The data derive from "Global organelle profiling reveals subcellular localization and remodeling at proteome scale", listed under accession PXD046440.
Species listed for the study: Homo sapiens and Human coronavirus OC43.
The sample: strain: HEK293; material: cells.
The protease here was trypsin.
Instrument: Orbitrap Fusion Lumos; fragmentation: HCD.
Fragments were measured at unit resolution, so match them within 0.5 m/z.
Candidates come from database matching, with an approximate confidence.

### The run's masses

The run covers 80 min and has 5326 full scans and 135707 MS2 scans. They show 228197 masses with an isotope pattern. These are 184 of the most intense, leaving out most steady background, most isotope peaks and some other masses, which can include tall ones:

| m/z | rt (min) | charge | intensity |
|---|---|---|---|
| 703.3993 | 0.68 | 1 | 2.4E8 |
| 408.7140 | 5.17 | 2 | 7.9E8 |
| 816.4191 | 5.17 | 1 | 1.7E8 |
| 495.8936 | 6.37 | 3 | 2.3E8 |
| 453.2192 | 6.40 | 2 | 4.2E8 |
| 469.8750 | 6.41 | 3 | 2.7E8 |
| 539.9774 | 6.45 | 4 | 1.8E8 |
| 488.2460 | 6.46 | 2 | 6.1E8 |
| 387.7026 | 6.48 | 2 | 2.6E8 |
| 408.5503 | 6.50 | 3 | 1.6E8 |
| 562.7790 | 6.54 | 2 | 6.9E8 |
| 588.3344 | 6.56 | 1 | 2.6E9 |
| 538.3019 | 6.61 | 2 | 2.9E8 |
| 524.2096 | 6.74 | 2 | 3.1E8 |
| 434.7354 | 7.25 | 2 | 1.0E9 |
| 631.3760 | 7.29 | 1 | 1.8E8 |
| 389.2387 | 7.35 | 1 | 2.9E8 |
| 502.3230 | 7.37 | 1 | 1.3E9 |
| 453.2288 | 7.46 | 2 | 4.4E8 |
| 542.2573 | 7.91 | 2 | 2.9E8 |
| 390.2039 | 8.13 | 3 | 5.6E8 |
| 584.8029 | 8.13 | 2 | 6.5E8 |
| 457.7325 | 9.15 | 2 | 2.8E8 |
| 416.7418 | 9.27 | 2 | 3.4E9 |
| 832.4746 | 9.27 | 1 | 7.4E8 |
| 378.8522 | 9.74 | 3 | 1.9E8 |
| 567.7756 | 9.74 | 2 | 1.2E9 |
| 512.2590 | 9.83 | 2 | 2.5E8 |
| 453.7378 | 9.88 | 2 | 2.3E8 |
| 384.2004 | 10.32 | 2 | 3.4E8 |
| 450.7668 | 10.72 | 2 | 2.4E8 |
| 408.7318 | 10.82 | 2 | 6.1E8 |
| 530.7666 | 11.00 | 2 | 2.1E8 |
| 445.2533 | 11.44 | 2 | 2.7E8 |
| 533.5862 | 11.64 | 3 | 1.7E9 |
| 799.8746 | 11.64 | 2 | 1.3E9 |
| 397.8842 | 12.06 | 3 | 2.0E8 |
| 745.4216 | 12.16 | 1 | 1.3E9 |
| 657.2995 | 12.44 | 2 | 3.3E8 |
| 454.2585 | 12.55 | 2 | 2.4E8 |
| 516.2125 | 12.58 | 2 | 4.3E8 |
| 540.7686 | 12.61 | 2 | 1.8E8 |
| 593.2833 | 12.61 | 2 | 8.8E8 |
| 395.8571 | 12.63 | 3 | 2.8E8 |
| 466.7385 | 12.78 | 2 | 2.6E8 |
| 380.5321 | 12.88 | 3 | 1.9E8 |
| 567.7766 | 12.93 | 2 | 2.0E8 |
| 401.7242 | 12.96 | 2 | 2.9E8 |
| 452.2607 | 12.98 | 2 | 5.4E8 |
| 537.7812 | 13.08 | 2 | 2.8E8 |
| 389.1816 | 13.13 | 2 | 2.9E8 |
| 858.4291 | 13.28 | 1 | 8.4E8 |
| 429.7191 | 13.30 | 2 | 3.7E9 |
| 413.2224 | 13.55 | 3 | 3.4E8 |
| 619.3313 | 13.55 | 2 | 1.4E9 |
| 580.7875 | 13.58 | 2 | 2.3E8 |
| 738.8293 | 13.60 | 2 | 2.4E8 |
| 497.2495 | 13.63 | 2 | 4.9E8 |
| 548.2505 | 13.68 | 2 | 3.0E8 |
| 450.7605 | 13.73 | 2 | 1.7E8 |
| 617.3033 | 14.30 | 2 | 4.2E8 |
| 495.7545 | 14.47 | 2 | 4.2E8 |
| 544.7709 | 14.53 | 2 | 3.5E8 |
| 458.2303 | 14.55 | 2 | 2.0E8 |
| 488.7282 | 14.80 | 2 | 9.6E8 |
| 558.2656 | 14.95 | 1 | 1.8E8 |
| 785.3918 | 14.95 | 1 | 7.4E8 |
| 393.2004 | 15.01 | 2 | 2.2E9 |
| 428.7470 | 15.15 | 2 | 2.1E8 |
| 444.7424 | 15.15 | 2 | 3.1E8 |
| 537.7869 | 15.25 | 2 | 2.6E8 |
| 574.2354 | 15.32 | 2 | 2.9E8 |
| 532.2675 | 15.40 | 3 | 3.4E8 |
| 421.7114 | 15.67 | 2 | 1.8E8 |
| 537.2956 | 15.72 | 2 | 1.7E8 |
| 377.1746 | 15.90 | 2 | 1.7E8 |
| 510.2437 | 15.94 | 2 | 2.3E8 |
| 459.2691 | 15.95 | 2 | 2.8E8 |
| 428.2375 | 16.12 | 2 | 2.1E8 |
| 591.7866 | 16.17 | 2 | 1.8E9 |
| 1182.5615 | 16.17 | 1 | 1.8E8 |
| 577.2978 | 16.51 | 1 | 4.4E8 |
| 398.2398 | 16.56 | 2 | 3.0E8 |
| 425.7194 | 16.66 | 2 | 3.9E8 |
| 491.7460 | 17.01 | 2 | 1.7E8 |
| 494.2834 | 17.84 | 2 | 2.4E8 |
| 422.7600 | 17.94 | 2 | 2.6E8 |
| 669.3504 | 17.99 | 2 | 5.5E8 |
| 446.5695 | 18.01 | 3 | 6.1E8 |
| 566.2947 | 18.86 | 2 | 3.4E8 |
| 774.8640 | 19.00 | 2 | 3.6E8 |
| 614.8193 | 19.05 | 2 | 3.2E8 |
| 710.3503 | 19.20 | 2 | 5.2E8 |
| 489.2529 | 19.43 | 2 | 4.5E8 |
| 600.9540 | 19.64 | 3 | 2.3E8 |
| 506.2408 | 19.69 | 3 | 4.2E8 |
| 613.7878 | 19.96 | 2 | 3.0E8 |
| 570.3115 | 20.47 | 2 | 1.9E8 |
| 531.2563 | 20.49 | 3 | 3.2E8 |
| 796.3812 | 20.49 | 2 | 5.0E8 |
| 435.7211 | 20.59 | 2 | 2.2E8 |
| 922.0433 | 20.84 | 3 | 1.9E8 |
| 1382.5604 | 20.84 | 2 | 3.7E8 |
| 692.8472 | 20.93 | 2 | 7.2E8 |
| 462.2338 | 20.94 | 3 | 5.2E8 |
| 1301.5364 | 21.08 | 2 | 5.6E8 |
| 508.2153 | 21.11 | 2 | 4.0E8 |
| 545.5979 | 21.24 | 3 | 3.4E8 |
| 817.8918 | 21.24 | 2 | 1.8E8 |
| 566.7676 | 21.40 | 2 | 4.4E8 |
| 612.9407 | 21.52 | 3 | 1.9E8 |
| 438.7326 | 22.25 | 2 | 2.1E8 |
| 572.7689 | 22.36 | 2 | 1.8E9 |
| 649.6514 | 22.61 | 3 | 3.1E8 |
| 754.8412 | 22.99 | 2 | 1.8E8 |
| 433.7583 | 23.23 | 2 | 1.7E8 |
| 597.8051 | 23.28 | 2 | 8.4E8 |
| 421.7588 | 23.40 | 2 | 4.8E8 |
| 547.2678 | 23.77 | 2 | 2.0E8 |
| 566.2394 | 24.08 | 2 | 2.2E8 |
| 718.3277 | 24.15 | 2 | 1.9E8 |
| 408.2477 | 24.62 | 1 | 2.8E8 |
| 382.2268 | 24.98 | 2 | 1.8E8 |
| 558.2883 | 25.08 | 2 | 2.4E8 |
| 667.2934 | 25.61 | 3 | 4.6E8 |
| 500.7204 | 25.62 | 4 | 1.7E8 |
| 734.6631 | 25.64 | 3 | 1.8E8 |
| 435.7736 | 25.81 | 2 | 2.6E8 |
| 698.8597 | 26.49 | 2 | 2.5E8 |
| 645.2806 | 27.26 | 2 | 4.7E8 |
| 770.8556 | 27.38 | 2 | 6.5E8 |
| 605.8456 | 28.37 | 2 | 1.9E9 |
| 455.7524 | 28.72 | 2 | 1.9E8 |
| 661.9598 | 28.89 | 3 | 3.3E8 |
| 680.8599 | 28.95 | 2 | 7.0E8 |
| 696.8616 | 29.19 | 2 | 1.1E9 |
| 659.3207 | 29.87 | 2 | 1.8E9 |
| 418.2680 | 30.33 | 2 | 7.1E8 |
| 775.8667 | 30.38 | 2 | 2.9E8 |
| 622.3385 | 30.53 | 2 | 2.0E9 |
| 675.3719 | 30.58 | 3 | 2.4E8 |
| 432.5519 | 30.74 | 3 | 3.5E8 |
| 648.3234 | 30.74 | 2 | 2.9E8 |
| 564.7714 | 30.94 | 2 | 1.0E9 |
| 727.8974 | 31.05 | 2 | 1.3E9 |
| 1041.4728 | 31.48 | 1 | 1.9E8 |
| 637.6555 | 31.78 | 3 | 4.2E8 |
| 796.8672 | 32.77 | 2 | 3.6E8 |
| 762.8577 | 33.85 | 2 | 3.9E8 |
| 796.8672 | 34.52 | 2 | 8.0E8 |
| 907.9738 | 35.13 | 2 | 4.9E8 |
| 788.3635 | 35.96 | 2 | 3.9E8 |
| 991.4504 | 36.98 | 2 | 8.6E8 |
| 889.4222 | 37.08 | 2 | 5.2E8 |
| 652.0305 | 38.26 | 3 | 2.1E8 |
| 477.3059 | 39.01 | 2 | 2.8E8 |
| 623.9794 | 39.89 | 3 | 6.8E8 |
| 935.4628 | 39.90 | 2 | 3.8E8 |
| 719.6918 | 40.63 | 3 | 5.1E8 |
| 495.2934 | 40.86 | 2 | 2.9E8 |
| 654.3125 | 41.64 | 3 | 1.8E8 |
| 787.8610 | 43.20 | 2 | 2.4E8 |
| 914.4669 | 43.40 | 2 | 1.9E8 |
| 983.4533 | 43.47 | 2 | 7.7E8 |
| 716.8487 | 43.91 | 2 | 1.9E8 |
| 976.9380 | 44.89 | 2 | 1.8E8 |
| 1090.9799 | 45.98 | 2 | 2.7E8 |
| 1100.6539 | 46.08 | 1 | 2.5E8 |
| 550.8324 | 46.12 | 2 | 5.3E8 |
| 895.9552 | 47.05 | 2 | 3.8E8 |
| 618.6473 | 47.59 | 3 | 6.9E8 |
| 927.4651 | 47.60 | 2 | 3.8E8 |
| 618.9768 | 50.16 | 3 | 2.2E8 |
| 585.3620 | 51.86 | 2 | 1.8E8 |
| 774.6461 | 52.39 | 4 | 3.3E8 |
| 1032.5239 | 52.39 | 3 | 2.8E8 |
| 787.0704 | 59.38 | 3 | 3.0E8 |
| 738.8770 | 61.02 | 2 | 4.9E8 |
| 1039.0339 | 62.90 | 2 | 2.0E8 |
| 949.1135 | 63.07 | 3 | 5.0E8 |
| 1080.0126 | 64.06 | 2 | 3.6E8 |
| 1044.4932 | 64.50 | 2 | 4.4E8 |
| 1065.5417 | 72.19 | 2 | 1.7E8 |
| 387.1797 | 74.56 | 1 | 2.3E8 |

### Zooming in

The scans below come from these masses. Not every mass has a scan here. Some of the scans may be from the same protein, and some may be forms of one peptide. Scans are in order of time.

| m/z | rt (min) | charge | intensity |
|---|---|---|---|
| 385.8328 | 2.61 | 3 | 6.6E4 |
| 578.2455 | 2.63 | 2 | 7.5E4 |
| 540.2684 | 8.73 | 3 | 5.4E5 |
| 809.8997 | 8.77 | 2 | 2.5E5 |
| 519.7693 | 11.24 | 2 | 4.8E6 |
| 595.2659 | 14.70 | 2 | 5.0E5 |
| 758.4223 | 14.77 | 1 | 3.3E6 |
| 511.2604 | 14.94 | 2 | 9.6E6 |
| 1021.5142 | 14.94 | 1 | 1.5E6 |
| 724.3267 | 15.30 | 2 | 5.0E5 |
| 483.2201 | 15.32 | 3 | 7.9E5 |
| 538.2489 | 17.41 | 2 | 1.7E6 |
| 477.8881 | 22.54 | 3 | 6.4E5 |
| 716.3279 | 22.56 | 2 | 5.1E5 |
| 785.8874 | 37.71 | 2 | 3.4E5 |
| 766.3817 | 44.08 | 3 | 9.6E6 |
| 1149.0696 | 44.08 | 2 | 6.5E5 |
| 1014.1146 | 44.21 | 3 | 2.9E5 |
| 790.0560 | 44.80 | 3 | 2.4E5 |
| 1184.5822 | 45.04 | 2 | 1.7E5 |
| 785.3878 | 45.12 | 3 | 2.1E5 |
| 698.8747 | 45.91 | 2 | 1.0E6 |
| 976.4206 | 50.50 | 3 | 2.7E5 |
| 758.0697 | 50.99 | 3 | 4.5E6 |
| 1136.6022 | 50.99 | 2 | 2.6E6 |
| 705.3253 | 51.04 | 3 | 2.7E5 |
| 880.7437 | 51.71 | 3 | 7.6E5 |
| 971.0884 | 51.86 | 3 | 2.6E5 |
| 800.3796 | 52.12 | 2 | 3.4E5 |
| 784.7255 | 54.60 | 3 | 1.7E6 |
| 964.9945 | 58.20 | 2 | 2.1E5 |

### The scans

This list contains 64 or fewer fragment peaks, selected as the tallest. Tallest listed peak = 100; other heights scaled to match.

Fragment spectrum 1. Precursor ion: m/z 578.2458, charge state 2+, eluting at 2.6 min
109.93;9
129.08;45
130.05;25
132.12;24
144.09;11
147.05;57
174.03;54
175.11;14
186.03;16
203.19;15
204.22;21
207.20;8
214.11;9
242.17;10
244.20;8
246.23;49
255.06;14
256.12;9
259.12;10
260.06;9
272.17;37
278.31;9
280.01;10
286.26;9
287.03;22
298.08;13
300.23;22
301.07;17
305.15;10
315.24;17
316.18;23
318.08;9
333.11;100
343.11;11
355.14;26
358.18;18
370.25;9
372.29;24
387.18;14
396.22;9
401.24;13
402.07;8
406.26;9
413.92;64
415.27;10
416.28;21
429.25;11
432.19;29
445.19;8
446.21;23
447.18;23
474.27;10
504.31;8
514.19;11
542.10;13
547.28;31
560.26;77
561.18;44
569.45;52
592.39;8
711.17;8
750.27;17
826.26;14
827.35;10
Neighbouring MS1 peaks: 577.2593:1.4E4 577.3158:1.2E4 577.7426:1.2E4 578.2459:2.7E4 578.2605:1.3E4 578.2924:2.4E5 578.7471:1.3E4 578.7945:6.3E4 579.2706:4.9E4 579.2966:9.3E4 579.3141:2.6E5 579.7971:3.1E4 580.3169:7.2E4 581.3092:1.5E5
Peak identities: y2 at 246.23; y5 at 592.39; y7 at 826.26; y7²⁺ at 413.92; b2 at 259.12; parent-H2O²⁺ at 569.45; imm H at 109.93
Suggested sequence: EEAPHDC[Carbamidomethyl]AAR, likely

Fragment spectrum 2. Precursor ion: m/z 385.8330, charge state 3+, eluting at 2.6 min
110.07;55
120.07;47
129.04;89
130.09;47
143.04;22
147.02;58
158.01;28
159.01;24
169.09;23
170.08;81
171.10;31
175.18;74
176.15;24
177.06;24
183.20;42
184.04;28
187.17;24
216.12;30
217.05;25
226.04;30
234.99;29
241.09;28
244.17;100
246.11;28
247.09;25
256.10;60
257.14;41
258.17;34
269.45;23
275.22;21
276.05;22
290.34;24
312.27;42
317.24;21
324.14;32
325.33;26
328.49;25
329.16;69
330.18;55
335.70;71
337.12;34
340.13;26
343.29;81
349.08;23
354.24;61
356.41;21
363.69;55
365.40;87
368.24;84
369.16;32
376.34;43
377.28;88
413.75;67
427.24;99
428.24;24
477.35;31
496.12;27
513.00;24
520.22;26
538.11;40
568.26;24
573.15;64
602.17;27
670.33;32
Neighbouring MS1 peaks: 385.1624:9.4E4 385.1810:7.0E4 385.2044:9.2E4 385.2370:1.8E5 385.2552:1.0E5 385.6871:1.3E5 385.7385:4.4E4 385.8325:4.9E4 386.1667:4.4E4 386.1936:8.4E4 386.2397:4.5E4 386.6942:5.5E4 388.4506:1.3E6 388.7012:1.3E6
Peak identities: y1 at 175.18; y2 at 246.11; y3 at 317.24; y4 at 477.35; y6²⁺ at 365.40; y7²⁺ at 413.75; b4 at 427.24; b6²⁺ at 340.13; b2-H2O at 241.09; imm H at 110.07; b4+i at 428.24
Suggested sequence: EEAPHDC[Carbamidomethyl]AAR, near certain

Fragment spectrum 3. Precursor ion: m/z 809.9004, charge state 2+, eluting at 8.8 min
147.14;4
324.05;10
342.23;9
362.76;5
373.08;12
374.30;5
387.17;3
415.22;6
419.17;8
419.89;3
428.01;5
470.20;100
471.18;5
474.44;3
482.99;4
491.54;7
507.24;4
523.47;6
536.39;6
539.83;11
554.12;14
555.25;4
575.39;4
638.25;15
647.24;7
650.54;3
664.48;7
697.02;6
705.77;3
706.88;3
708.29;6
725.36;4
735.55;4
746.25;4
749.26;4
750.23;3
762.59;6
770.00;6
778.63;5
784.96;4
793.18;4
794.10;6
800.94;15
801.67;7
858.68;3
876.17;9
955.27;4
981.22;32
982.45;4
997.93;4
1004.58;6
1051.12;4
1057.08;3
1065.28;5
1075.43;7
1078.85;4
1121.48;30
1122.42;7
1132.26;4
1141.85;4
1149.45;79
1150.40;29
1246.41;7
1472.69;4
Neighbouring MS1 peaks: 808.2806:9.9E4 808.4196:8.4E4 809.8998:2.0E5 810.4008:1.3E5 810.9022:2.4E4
Peak identities: y1 at 147.14; y3 at 373.08; y4 at 470.20; y6 at 638.25; b5 at 554.12; b7 at 725.36; b9 at 981.22; b10²⁺ at 539.83; b11 at 1149.45; b12 at 1246.41; b14 at 1472.69; y7-NH3 at 749.26; b7-NH3 at 708.29; a11 at 1121.48; parent-H2O²⁺ at 800.94; y4+i at 471.18; b5+i at 555.25; b11+i at 1150.40
Suggested sequence: RGPQDGNQQPAPPEK, near certain

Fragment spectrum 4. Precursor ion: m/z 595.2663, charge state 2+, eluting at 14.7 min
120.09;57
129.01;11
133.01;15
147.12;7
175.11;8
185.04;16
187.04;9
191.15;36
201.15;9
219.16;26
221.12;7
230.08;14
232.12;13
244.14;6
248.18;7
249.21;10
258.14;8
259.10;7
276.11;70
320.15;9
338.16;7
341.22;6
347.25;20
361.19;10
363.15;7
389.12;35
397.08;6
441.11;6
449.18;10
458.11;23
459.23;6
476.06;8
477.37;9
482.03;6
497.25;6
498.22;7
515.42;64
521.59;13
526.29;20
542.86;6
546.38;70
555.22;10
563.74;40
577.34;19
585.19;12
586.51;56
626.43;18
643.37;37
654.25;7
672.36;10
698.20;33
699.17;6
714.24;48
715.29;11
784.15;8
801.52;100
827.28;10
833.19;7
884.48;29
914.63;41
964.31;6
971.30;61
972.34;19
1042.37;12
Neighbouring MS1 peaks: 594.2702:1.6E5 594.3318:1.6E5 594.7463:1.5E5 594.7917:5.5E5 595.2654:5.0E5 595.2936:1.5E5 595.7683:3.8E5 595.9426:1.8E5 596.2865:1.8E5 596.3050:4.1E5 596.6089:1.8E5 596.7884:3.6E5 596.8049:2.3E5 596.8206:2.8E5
Peak identities: y1 at 175.11; y2 at 232.12; y5 at 515.42; y6 at 643.37; y7 at 714.24; y8 at 801.52; y9 at 914.63; b2 at 276.11; b3 at 389.12; b4 at 476.06; y4-NH3 at 441.11; y5-H2O at 497.25; y5-NH3 at 498.22; a1 at 133.01; a2 at 248.18; y3 or a3 at 361.19; parent-H2O²⁺ at 586.51
Suggested sequence: C[Carbamidomethyl]DLSAQGPEGR, near certain

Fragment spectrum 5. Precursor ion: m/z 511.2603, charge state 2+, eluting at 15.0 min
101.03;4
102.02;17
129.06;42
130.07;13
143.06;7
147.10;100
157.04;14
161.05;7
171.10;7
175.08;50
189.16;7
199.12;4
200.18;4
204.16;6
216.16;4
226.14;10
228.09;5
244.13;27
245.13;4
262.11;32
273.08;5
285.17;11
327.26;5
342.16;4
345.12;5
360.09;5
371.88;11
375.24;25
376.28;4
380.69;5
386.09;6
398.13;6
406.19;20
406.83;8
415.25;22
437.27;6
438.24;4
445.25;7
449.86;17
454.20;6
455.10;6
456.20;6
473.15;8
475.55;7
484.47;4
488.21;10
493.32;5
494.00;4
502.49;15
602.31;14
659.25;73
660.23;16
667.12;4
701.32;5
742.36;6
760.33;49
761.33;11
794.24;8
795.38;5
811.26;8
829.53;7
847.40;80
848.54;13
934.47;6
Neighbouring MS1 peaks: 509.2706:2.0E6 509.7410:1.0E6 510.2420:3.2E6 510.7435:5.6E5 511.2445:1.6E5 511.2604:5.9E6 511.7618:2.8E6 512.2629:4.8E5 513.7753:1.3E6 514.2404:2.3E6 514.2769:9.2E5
Peak identities: y1 at 147.10; y3 at 375.24; y4 at 488.21; y5 at 602.31; y6 at 659.25; y8 at 847.40; y9 at 934.47; b2 at 175.08; y1-H2O at 129.06; y7-H2O²⁺ at 371.88; y8-H2O²⁺ at 415.25; b2-H2O at 157.04; b4-H2O at 345.12; y2-H2O or b3-H2O at 244.13; y2 or b3 at 262.11; y7 or b8 at 760.33; parent-H2O²⁺ at 502.49; y3+i at 376.28; y6+i at 660.23; y8+i at 848.54
Suggested sequence: SSSTGNLLDK, near certain

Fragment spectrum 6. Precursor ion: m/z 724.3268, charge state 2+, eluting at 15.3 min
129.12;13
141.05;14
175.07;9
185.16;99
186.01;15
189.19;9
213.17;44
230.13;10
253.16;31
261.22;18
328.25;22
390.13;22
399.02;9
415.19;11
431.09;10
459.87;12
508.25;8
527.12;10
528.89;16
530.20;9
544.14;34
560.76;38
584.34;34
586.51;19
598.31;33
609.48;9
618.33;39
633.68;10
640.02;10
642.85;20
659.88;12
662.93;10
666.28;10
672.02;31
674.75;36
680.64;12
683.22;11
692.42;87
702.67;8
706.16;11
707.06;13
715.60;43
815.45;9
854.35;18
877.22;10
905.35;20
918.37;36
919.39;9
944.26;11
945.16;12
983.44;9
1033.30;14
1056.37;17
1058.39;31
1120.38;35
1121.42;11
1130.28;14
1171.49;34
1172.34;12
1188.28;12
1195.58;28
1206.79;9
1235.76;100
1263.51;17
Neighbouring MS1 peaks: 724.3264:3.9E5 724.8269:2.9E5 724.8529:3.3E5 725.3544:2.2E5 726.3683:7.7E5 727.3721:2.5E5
Peak identities: y2 at 253.16; y3 at 390.13; y8 at 918.37; y8²⁺ at 459.87; y9 at 1033.30; y10 at 1120.38; y10²⁺ at 560.76; y11 at 1235.76; y11²⁺ at 618.33; y12²⁺ at 674.75; b2 at 213.17; b3 at 328.25; b4 at 415.19; b5 at 530.20; b10 at 1058.39; b11 at 1195.58; b11²⁺ at 598.31; b12²⁺ at 672.02; y9-H2O²⁺ at 508.25; a2 at 185.16; parent-H2O²⁺ at 715.60; y8+i at 919.39; y10+i at 1121.42
Suggested sequence: VLDSDGSDRLHM[Oxidation]S, near certain

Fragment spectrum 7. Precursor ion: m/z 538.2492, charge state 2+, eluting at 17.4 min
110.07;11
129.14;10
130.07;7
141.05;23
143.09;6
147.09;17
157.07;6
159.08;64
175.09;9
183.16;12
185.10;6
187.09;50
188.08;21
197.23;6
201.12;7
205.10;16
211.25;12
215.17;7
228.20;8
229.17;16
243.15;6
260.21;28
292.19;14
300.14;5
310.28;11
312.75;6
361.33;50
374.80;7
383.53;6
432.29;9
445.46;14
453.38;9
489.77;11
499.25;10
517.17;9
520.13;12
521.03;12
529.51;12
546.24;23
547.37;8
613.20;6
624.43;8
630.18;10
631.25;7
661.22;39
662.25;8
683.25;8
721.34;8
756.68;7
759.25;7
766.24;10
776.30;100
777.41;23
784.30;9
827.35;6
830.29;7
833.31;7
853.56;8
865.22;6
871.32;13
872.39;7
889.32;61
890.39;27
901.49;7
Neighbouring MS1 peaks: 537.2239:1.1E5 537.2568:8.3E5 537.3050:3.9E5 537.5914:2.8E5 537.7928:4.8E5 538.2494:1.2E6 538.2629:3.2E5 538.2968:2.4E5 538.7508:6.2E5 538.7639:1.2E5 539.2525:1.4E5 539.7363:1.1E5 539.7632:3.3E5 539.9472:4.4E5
Peak identities: y1 at 147.09; y2 at 260.21; y4 at 432.29; y5 at 546.24; y6 at 661.22; y7 at 776.30; y8 at 889.32; y8²⁺ at 445.46; b2 at 187.09; b3 at 300.14; y1-H2O at 129.14; y2-NH3 at 243.15; y7-NH3 at 759.25; y8-H2O at 871.32; b7-H2O at 683.25; a2 at 159.08; parent-H2O²⁺ at 529.51; y5+i at 547.37; y6+i at 662.25; y7+i at 777.41; y8+i at 890.39
Suggested sequence: GELDDNGDLK, near certain

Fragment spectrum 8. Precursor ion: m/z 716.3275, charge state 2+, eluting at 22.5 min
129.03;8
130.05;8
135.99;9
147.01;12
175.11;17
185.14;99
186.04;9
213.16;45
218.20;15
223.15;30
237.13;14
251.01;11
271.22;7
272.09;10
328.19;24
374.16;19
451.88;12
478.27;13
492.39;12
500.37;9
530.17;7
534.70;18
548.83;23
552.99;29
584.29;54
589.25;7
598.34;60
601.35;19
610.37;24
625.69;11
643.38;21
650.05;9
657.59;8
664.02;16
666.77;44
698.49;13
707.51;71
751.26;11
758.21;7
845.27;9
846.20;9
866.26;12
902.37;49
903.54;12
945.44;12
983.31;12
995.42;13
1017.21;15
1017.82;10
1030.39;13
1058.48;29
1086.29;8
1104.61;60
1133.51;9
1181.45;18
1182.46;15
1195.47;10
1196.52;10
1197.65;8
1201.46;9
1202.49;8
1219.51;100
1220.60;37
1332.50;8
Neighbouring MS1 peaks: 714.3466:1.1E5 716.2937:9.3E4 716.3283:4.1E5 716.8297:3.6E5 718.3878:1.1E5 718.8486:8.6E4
Against scan 6, the neutral mass is about 16.00 Da lighter. Recurring here: that scan's b2, b3, b5, b10, b11 and b11²⁺. Moved by the same mass, divided by the ion's charge: scan 6's b12²⁺ to 664.02, y2 to 237.13, y3 to 374.16, y8 to 902.37, y8²⁺ to 451.88.
Peak identities: y2 at 237.13; y3 at 374.16; y5 at 643.38; y6 at 758.21; y7 at 845.27; y8 at 902.37; y8²⁺ at 451.88; y10 at 1104.61; y10²⁺ at 552.99; y11 at 1219.51; y11²⁺ at 610.37; y12 at 1332.50; y12²⁺ at 666.77; b2 at 213.16; b3 at 328.19; b5 at 530.17; b9 at 945.44; b10 at 1058.48; b11 at 1195.47; b11²⁺ at 598.34; b12²⁺ at 664.02; y9-H2O²⁺ at 500.37; y11-H2O at 1201.46; b11-H2O²⁺ at 589.25; a2 at 185.14; parent-H2O²⁺ at 707.51; y8+i at 903.54; y11+i at 1220.60
Suggested sequence: VLDSDGSDRLHMS, near certain

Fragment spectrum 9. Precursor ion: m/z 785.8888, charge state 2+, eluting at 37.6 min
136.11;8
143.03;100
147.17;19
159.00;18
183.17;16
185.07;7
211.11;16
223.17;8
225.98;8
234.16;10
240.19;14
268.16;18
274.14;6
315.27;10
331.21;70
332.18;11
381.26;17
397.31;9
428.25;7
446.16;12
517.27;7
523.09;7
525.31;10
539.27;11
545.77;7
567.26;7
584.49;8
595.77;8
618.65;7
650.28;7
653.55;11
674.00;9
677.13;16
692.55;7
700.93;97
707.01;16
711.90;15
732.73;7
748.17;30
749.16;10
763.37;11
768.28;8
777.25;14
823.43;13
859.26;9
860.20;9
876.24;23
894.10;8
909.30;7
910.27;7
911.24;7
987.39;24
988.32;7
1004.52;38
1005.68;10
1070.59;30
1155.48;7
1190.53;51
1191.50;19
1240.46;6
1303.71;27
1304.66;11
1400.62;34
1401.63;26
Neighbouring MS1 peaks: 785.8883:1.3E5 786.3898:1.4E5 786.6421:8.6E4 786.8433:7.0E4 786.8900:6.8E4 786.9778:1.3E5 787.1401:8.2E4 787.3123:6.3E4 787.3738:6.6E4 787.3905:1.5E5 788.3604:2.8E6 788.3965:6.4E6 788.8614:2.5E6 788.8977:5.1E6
Peak identities: y1 at 147.17; y2 at 234.16; y3 at 331.21; y4 at 446.16; y5 at 517.27; y7 at 748.17; y8 at 876.24; y9 at 1004.52; y10 at 1190.53; y10²⁺ at 595.77; y11 at 1303.71; y12 at 1400.62; y12²⁺ at 700.93; b2 at 268.16; b3 at 381.26; b4 at 567.26; b6 at 823.43; b10 at 1240.46; y4-H2O at 428.25; y9-NH3 at 987.39; a1 at 143.03; a2 at 240.19; a4 at 539.27; imm W at 159.00; y7+i at 749.16; y9-NH3+i at 988.32; y9+i at 1005.68; y10+i at 1191.50; y11+i at 1304.66; y12+i at 1401.63
Suggested sequence: [Carbamidomethyl]-LPLWQQAC[Carbamidomethyl]ADPSK, very likely

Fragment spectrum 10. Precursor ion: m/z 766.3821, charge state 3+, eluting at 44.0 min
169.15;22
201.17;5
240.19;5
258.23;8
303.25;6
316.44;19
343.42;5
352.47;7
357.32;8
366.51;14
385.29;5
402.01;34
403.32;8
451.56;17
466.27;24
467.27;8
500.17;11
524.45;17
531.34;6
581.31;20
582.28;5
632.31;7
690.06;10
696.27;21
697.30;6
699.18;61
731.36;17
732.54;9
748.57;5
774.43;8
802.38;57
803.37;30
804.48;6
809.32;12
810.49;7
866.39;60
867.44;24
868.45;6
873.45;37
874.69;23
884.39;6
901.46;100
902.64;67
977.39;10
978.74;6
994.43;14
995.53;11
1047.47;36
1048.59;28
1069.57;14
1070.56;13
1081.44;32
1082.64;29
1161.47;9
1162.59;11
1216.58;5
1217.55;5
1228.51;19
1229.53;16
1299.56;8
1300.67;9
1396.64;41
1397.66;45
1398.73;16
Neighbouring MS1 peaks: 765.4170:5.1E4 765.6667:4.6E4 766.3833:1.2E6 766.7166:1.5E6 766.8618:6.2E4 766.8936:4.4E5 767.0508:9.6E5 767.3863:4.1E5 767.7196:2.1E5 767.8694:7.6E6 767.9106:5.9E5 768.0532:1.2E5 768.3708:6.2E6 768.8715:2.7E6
Peak identities: y3 at 303.25; y4 at 466.27; y5 at 581.31; y6 at 696.27; y7 at 809.32; y8 at 866.39; y9 at 994.43; y10 at 1081.44; y11 at 1228.51; y12 at 1299.56; y13 at 1396.64; y13²⁺ at 699.18; y14²⁺ at 748.57; b5 at 632.31; b6 at 731.36; b6²⁺ at 366.51; b7 at 802.38; b7²⁺ at 402.01; b8 at 901.46; b8²⁺ at 451.56; b10 at 1069.57; b11 at 1216.58; y9-NH3 at 977.39; b8-NH3 at 884.39; a7 at 774.43; a8 at 873.45; y4+i at 467.27; y5+i at 582.28; y6+i at 697.30; b6+i at 732.54; b7+i at 803.37; y7+i at 810.49; y8+i at 867.44; b8+i at 902.64; y11+i at 1229.53
Suggested sequence: QRPYSVAVPAFSQGLDDYGAR, near certain

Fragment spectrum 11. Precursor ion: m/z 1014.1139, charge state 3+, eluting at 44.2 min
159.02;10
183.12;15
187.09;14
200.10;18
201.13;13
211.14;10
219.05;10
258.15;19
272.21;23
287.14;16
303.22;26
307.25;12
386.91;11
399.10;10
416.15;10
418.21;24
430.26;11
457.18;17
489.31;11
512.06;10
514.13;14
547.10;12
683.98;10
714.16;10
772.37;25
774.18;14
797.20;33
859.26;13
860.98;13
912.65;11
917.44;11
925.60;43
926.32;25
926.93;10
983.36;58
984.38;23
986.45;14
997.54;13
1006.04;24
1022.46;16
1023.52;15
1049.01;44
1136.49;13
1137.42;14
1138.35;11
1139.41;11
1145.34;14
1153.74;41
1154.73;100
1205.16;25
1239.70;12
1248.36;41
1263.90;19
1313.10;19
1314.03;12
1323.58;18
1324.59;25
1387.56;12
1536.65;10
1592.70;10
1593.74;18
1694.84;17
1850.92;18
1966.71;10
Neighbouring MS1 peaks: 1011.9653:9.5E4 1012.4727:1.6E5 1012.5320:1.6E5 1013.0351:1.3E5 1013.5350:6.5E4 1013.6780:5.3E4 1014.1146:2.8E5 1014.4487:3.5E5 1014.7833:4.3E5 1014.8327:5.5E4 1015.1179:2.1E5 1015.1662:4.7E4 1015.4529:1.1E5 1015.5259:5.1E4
Peak identities: y2 at 303.22; y3 at 418.21; y4 at 489.31; y6 at 772.37; y6²⁺ at 386.91; y7²⁺ at 430.26; y8 at 1022.46; y9 at 1137.42; y11 at 1323.58; y14 at 1592.70; y14²⁺ at 797.20; y17²⁺ at 925.60; y18²⁺ at 983.36; y21²⁺ at 1153.74; b2 at 219.05; b5 at 547.10; b12 at 1248.36; a9 at 917.44; b17²⁺ or y7 at 859.26; imm W at 159.02; y9+i at 1138.35
Suggested sequence: MSAQESTPIMN[Deamidated]GVTGPDGEDYSPWADRK, likely

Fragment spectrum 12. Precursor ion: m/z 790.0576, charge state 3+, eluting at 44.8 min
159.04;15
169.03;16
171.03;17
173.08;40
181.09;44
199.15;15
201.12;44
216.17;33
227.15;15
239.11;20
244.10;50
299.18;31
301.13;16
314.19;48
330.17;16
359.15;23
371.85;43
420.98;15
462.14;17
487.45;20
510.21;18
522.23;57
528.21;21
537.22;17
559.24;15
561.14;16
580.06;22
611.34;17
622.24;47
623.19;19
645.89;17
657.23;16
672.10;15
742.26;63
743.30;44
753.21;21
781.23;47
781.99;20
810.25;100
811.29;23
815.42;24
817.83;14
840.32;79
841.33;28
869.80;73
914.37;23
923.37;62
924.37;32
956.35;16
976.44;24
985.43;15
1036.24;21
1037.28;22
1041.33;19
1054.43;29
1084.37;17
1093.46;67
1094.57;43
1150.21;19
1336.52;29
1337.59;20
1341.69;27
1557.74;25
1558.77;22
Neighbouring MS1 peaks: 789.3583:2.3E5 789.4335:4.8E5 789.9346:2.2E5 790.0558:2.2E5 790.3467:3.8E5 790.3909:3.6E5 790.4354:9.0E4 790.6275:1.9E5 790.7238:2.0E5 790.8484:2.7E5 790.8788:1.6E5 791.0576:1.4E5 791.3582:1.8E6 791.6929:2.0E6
Peak identities: y2 at 314.19; y7 at 743.30; y8 at 840.32; y10 at 1054.43; b2 at 171.03; b3 at 299.18; b5 at 559.24; b7 at 815.42; b8 at 914.37; b9 at 985.43; b12²⁺ at 622.24; y2-H3PO4 at 216.17; y5-H3PO4²⁺ at 244.10; y8-H3PO4²⁺ at 371.85
Suggested sequence: AVQLM[Oxidation]QQVASNGATLPSALSAS[Phospho]K, likely; alternatively AVQLM[Oxidation]QQVASNGATLPSALS[Phospho]ASK, long shot
Same sequence; the site is what is uncertain.

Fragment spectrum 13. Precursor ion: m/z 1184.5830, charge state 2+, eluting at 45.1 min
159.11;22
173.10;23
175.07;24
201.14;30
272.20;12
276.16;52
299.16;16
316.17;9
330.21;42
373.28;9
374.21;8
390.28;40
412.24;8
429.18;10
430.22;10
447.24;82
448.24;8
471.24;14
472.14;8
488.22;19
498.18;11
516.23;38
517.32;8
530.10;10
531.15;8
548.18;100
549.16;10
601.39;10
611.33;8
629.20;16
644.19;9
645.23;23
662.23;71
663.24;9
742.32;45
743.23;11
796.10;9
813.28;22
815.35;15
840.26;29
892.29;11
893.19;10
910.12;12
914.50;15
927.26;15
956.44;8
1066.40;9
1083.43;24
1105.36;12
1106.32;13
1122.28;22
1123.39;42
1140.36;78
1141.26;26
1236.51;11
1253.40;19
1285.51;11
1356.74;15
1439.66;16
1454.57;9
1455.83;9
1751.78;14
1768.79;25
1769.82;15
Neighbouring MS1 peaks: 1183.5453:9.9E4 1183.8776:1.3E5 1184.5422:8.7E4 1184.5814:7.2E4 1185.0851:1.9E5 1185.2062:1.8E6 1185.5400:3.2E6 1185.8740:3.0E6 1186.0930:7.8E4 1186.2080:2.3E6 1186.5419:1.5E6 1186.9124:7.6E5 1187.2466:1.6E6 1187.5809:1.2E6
Peak identities: y8 at 840.26; y15 at 1454.57; b3 at 299.16; b4 at 412.24; b7 at 815.35; b8 at 914.50; y7-H3PO4 at 645.23; y8-H3PO4 at 742.32; y10-H3PO4 at 956.44; y14-H3PO4 at 1285.51; y15-H3PO4 at 1356.74; y16-H3PO4 at 1455.83
Suggested sequence: AVQLM[Oxidation]QQVASNGATLPSALS[Phospho]ASK, toss-up; alternatively AVQLM[Oxidation]QQVASNGATLPSALSAS[Phospho]K, long shot
Same sequence; the site is what is uncertain.

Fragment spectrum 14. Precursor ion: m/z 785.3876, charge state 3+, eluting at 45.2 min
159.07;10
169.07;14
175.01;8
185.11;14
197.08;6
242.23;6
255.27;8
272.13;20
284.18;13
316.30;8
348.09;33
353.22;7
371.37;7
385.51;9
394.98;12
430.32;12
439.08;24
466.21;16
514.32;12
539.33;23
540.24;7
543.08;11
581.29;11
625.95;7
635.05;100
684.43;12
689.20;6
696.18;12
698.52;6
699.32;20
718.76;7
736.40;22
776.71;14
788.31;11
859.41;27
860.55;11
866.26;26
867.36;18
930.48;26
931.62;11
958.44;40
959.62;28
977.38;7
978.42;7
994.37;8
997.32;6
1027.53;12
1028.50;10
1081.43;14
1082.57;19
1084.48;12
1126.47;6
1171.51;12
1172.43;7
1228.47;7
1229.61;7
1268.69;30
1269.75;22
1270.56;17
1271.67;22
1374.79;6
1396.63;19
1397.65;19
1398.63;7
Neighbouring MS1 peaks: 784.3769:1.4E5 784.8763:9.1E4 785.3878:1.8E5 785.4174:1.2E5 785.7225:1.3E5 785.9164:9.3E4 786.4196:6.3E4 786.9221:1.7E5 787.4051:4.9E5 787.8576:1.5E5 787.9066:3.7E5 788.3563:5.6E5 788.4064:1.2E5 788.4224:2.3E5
Against scan 10, this peptide measures about 57.02 Da heavier. Shared peaks include scan 10's y5, y6, y8, y9, y10, y11, y13 and y13²⁺. Shifted by that mass, divided by the ion's charge: that scan's b5 to 689.20, b6 to 788.31, b6²⁺ to 394.98, b7 to 859.41, b7²⁺ to 430.32.
Peak identities: y1 at 175.01; y4 at 466.21; y5 at 581.29; y6 at 696.18; y8 at 866.26; y9 at 994.37; y10 at 1081.43; y11 at 1228.47; y13 at 1396.63; y13²⁺ at 699.32; b3 at 439.08; b5 at 689.20; b6 at 788.31; b6²⁺ at 394.98; b7 at 859.41; b7²⁺ at 430.32; b10 at 1126.47; y9-NH3 at 977.38; a8 at 930.48; a9 at 1027.53; b8 or y18²⁺ at 958.44; b7+i at 860.55; y8+i at 867.36; y11+i at 1229.61; y13+i at 1397.65
Suggested sequence: [Carbamidomethyl]-QRPYSVAVPAFSQGLDDYGAR, likely

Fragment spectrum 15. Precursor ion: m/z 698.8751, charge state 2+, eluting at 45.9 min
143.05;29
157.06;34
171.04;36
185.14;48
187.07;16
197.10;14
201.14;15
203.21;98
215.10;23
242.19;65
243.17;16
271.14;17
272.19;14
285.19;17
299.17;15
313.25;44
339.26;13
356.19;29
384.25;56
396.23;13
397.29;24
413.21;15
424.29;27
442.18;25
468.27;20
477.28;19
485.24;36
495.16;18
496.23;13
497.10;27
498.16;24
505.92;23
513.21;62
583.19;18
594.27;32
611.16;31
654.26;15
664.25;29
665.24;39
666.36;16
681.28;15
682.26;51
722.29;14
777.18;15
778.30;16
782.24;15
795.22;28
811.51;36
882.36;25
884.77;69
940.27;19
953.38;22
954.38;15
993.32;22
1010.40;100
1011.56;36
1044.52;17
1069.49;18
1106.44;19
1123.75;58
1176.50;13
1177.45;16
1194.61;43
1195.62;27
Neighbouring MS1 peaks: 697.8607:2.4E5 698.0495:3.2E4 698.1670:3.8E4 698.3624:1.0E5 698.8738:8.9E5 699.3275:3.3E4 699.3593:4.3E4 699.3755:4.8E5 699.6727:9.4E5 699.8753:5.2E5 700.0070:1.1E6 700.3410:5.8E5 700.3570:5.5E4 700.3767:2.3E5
Peak identities: y2 at 203.21; y10 at 884.77; b2 at 171.04; b3 at 242.19; b4 at 313.25; b5 at 384.25; b6 at 513.21; b9 at 782.24; b11 at 953.38; b12 at 1010.40; b13 at 1123.75; b14 at 1194.61; y2-H2O at 185.14; b6-H2O at 495.16; b14-H2O at 1176.50; a2 at 143.05; a4 at 285.19; a5 at 356.19; b11+i at 954.38; b12+i at 1011.56; b14+i at 1195.62
Suggested sequence: GLAAAEPTANGGLALA, near certain

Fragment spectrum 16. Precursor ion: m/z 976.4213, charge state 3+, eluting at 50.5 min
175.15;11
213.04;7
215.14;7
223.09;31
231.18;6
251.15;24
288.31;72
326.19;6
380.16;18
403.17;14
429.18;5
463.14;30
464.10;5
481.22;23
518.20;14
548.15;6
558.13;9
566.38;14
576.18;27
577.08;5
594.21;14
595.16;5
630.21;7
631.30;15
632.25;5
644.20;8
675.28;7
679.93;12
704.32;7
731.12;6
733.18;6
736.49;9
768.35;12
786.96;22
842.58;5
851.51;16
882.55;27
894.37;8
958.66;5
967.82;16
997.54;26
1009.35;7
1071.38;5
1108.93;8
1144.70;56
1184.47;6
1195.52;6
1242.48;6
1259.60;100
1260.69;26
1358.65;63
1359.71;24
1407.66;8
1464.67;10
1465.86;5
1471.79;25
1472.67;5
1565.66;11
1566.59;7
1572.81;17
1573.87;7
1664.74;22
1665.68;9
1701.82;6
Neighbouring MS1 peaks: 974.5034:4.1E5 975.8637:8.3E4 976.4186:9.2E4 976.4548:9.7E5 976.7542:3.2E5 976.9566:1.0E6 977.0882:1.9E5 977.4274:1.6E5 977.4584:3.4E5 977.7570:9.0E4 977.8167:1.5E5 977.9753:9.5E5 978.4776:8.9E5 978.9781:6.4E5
Peak identities: y1 at 175.15; y5 at 644.20; y7 at 894.37; y8 at 1009.35; y10 at 1195.52; y12 at 1407.66; y12²⁺ at 704.32; y13 at 1464.67; y14 at 1565.66; y15 at 1664.74; b9²⁺ at 481.22; y13+i at 1465.86; y14+i at 1566.59; y15+i at 1665.68
Suggested sequence: M[Oxidation]SAQESTPIMNGVTGPDGEDYSPWADR, likely; alternatively MSAQESTPIM[Oxidation]NGVTGPDGEDYSPWADR, long shot
Same sequence; the site is what is uncertain.

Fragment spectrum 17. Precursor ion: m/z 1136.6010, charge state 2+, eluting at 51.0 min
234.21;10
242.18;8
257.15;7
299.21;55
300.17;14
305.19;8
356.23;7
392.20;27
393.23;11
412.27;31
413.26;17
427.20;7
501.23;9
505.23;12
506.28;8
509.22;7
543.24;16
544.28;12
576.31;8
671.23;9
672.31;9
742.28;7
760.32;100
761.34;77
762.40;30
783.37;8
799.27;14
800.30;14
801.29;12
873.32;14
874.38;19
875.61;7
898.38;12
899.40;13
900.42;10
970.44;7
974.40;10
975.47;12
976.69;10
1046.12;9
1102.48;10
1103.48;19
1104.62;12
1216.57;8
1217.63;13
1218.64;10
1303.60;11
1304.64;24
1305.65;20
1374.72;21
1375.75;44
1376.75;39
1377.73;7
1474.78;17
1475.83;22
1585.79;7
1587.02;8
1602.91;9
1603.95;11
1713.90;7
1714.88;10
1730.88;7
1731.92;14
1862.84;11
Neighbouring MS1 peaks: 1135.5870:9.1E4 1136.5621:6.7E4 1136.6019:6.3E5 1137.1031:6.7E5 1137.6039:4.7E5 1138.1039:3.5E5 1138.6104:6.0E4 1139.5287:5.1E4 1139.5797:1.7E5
Peak identities: y2 at 234.21; y3 at 305.19; y4 at 392.20; y5 at 505.23; y6 at 576.31; y8 at 760.32; y9 at 873.32; y10 at 974.40; y12 at 1102.48; y13 at 1216.57; y14 at 1303.60; y15 at 1374.72; b3 at 299.21; b4 at 412.27; b5 at 543.24; b6 at 671.23; b7 at 799.27; b8 at 898.38; y8-H2O at 742.28; b19-H2O at 1862.84
Suggested sequence: AVQLMQQVASNGATLPSALSASK, near certain

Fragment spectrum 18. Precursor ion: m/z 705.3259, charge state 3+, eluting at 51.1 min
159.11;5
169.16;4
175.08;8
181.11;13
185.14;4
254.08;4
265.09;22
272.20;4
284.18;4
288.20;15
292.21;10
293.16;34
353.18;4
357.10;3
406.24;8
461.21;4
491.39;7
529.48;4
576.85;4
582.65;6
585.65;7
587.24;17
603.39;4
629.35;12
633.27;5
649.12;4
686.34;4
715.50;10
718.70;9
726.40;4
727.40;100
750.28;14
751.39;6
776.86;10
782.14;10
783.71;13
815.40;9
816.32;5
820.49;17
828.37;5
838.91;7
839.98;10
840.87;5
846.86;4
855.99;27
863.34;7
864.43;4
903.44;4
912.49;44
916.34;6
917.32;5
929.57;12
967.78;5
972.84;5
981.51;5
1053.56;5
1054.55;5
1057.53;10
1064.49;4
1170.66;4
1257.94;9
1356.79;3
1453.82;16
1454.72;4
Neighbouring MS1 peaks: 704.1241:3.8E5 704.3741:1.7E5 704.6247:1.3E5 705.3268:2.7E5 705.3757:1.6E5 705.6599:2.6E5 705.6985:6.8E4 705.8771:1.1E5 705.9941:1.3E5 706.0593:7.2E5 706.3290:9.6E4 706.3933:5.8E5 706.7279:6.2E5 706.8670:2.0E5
Peak identities: y1 at 175.08; y2 at 288.20; y5 at 603.39; y7 at 815.40; y8 at 916.34; y13²⁺ at 782.14; b2 at 292.21; y7+i at 816.32
Suggested sequence: YQFLC[Carbamidomethyl]SDHFTPDSLDIR, near certain

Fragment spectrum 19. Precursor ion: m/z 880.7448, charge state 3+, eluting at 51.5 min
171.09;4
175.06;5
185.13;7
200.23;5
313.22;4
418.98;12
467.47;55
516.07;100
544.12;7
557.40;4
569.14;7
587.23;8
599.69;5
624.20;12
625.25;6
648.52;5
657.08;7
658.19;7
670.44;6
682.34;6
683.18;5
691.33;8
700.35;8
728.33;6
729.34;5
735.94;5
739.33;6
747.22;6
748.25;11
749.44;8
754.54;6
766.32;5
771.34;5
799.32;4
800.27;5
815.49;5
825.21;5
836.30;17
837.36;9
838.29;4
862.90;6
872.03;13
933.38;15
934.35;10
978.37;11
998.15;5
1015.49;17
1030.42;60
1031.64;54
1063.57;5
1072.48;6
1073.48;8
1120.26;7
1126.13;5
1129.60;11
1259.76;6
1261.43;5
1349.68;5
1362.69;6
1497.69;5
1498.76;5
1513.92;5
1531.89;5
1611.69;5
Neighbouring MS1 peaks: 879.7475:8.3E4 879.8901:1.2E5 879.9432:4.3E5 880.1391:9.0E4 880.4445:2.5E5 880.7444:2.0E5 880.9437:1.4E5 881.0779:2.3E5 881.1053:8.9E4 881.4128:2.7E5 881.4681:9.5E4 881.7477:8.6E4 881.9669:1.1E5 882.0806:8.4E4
Peak identities: y1 at 175.06; y6 at 624.20; y7 at 739.33; y8 at 836.30; y8²⁺ at 418.98; y9 at 933.38; y9²⁺ at 467.47; y10 at 1030.42; b14 at 1497.69; b14-H3PO4²⁺ at 700.35; b6-H3PO4 or y10²⁺ at 516.07; y6+i at 625.25; y8+i at 837.36; y9+i at 934.35; b14+i at 1498.76
Suggested sequence: SS[Phospho]STGNLLDKDDLAIPPPDYGAASR, long shot; alternatively S[Phospho]SSTGNLLDKDDLAIPPPDYGAASR, long shot; alternatively SSS[Phospho]TGNLLDKDDLAIPPPDYGAASR, long shot; alternatively SSST[Phospho]GNLLDKDDLAIPPPDYGAASR, long shot
Same sequence; the site is what is uncertain.

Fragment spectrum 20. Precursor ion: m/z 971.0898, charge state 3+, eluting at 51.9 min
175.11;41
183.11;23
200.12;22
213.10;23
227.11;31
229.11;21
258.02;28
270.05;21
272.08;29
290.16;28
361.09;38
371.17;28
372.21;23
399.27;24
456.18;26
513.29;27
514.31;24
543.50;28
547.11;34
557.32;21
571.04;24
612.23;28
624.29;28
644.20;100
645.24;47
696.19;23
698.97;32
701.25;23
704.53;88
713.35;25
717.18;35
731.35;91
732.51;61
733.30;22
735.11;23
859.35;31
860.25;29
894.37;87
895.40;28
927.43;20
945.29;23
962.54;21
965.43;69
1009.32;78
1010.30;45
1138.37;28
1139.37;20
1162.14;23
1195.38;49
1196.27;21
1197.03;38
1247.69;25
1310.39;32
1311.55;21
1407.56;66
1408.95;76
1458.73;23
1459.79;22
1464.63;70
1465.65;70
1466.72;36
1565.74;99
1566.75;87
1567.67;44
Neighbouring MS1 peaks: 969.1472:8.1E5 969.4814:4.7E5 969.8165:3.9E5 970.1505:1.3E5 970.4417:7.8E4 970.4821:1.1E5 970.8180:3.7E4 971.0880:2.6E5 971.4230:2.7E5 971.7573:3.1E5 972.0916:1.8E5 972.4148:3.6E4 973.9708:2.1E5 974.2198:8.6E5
Peak identities: y1 at 175.11; y3 at 361.09; y5 at 644.20; y6 at 731.35; y7 at 894.37; y8 at 1009.32; y9 at 1138.37; y10 at 1195.38; y11 at 1310.39; y12 at 1407.56; y12²⁺ at 704.53; y13 at 1464.63; y14 at 1565.74; y23²⁺ at 1247.69; b7 at 735.11; b9 at 945.29; b12²⁺ at 624.29; b17²⁺ at 859.35; y6-H2O at 713.35; b7-H2O at 717.18; b9-H2O at 927.43; y2-H2O or b3-H2O at 272.08; y2 or b3 at 290.16; y4 or b5 at 547.11; y5+i at 645.24; y7+i at 895.40; y8+i at 1010.30; y10+i at 1196.27; y13+i at 1465.65; y14+i at 1566.75
Suggested sequence: MSAQESTPIMNGVTGPDGEDYSPWADR, near certain

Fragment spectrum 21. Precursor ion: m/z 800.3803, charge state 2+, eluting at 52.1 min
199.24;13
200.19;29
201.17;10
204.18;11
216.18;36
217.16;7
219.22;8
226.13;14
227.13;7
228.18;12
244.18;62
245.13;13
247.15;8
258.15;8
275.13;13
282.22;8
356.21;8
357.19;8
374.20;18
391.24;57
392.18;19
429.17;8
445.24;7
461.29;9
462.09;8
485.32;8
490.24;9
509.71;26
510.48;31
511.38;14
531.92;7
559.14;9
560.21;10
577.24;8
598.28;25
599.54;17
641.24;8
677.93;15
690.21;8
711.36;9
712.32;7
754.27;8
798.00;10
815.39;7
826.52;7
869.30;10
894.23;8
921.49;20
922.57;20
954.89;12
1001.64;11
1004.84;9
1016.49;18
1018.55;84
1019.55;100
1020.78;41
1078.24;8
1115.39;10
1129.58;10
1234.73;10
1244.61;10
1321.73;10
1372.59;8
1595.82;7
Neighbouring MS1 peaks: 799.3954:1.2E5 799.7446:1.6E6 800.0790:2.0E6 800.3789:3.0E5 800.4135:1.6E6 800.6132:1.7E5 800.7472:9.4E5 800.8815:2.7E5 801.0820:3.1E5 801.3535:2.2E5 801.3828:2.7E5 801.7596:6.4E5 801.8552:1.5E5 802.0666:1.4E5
Peak identities: y5 at 641.24; y6 at 754.27; y7 at 869.30; y8 at 1016.49; y9 at 1115.39; y10 at 1244.61; y11 at 1372.59; b2 at 228.18; b3 at 356.21; b4 at 485.32; y2-H2O at 258.15; y11-H2O²⁺ at 677.93; a2 at 200.19; a9 at 1018.55
Suggested sequence: NIQEVFDLSDYEK, very likely

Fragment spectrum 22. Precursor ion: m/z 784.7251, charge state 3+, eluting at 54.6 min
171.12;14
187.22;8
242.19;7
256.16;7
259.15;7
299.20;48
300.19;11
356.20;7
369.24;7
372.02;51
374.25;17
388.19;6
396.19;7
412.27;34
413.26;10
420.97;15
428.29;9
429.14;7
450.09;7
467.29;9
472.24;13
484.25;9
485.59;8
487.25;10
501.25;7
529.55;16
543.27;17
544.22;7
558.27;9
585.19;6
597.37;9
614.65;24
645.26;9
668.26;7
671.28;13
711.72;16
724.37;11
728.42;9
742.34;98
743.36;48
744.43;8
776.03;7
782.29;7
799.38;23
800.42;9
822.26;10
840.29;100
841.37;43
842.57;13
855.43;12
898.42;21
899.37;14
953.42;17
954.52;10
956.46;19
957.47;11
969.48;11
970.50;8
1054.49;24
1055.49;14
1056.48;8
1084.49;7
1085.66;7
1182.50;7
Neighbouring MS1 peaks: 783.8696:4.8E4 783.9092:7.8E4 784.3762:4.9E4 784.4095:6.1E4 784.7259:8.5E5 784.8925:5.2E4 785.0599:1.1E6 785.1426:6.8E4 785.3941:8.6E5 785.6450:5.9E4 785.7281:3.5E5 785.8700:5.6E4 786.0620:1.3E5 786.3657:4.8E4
Relative to scan 17, this peptide measures about 79.97 Da heavier. The peaks in common include scan 17's b3, b4, b5, b6, b7 and b8. Shifted by that mass: that scan's y4 to 472.24, y5 to 585.19, y8 to 840.29, y9 to 953.42, y10 to 1054.49.
Peak identities: y4 at 472.24; y5 at 585.19; y7 at 743.36; y8 at 840.29; y8²⁺ at 420.97; y9 at 953.42; y10 at 1054.49; y12 at 1182.50; b2 at 171.12; b3 at 299.20; b4 at 412.27; b5 at 543.27; b6 at 671.28; b7 at 799.38; b8 at 898.42; b9 at 969.48; b12²⁺ at 614.65; y4-H3PO4 at 374.25; y5-H3PO4 at 487.25; y6-H3PO4 at 558.27; y7-H3PO4 at 645.26; y8-H3PO4 at 742.34; y8-H2O at 822.26; y9-H3PO4 at 855.43; y9-H3PO4²⁺ at 428.29; y10-H3PO4 at 956.46; y12-H3PO4 at 1084.49; b7-NH3 at 782.29; y7²⁺ or y8-H3PO4²⁺ at 372.02; b4+i at 413.26; b5+i at 544.22; y7+i at 744.43; b7+i at 800.42; b8+i at 899.37; y9+i at 954.52; y10-H3PO4+i at 957.47; b9+i at 970.50; y10+i at 1055.49
Suggested sequence: AVQLMQQVASNGATLPSALSAS[Phospho]K, likely; alternatively AVQLMQQVASNGATLPSALS[Phospho]ASK, long shot
Same sequence; the site is what is uncertain.

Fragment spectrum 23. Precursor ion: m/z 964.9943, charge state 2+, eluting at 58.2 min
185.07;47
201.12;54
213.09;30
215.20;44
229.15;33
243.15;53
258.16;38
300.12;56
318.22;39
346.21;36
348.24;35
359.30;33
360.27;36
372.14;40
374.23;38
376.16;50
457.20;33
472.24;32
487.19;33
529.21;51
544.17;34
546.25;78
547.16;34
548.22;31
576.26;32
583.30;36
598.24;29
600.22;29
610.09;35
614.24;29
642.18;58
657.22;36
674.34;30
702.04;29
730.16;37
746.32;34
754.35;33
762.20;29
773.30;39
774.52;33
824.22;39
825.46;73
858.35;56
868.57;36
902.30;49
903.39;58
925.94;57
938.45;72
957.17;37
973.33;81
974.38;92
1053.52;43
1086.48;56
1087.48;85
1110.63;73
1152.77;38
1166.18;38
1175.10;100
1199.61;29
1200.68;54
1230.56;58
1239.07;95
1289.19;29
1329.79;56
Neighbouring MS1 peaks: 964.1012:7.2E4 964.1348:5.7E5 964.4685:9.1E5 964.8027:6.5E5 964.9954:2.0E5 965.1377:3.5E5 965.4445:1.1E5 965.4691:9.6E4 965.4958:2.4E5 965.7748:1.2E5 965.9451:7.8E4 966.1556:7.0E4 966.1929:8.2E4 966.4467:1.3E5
Peak identities: y4 at 376.16; y6 at 546.25; y7 at 674.34; y8 at 773.30; y9 at 902.30; y10 at 973.33; y10²⁺ at 487.19; y11 at 1086.48; y12 at 1199.61; y12²⁺ at 600.22; b2 at 243.15; b3 at 372.14; b6 at 730.16; b5-H2O at 583.30; b8-H2O at 938.45; a2 at 215.20; a6 at 702.04; y6+i at 547.16
Suggested sequence: LEETQELLAEVQGLGDGK, near certain

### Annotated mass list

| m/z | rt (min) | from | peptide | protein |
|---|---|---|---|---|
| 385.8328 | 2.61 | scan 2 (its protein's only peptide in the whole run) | EEAPHDC[Carbamidomethyl]AAR | DCP2 (rests on one peptide) |
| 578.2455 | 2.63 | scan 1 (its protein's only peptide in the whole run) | EEAPHDC[Carbamidomethyl]AAR (uncertain) | DCP2, if the peptide is right (rests on one peptide) |
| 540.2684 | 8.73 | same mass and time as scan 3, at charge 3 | RGPQDGNQQPAPPEK | PLEKHO1 |
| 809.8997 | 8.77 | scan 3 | RGPQDGNQQPAPPEK | PLEKHO1 |
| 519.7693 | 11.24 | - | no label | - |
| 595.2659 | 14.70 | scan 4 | C[Carbamidomethyl]DLSAQGPEGR | BAIAP2 |
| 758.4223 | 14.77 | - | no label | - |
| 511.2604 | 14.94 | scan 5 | SSSTGNLLDK | BAIAP2 |
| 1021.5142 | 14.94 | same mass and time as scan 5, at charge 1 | SSSTGNLLDK | BAIAP2 |
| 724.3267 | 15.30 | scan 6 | VLDSDGSDRLHM[Oxidation]S | BAIAP2 |
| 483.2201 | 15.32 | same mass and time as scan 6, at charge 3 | VLDSDGSDRLHM[Oxidation]S | BAIAP2 |
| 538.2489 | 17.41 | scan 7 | GELDDNGDLK | INO80B |
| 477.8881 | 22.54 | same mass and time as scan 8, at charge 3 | VLDSDGSDRLHMS | BAIAP2 |
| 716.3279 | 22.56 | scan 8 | VLDSDGSDRLHMS | BAIAP2 |
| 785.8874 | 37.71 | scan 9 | [Carbamidomethyl]-LPLWQQAC[Carbamidomethyl]ADPSK | BAIAP2 |
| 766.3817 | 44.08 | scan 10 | QRPYSVAVPAFSQGLDDYGAR | BAIAP2 |
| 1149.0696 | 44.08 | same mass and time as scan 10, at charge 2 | QRPYSVAVPAFSQGLDDYGAR | BAIAP2 |
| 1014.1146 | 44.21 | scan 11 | MSAQESTPIMN[Deamidated]GVTGPDGEDYSPWADRK (uncertain) | BAIAP2, if the peptide is right |
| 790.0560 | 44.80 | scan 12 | AVQLM[Oxidation]QQVASNGATLPSALSAS[Phospho]K (site uncertain) | BAIAP2 |
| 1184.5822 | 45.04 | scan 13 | AVQLM[Oxidation]QQVASNGATLPSALS[Phospho]ASK (site uncertain) | BAIAP2 |
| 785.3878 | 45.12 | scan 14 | [Carbamidomethyl]-QRPYSVAVPAFSQGLDDYGAR (uncertain) | BAIAP2, if the peptide is right |
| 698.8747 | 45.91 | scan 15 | GLAAAEPTANGGLALA | SLC1A5 |
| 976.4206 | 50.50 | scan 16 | M[Oxidation]SAQESTPIMNGVTGPDGEDYSPWADR (site uncertain) | BAIAP2 |
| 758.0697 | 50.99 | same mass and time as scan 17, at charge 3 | AVQLMQQVASNGATLPSALSASK | BAIAP2 |
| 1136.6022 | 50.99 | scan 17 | AVQLMQQVASNGATLPSALSASK | BAIAP2 |
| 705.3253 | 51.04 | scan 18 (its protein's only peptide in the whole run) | YQFLC[Carbamidomethyl]SDHFTPDSLDIR | THAP5 (rests on one peptide) |
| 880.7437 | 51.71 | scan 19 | SS[Phospho]STGNLLDKDDLAIPPPDYGAASR (site uncertain) | BAIAP2 |
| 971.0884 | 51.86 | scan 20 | MSAQESTPIMNGVTGPDGEDYSPWADR | BAIAP2 |
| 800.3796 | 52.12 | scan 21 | NIQEVFDLSDYEK | PLEKHO1 |
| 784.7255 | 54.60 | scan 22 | AVQLMQQVASNGATLPSALSAS[Phospho]K (site uncertain) | BAIAP2 |
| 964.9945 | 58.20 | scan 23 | LEETQELLAEVQGLGDGK | PLEKHO1 |

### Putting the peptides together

- Scans 3, 21 and 23: 3 peptides of Pleckstrin homology domain-containing family O member 1 (PLEKHO1, Q53GL0). These scans cover residues 10-24, 65-77 and 316-333 of its 409 residues.
- Scans 4, 5, 6, 8, 9, 10, 12, 13, 16, 17, 19, 20 and 22: 8 peptides of BAR/IMD domain-containing adapter protein 2 (BAIAP2, Q9UQB8). These scans cover residues 223-235, 240-262, 290-316, 434-446, 452-476, 488-508 and 529-539 of its 552 residues. Scans 11 and 14 may belong here too.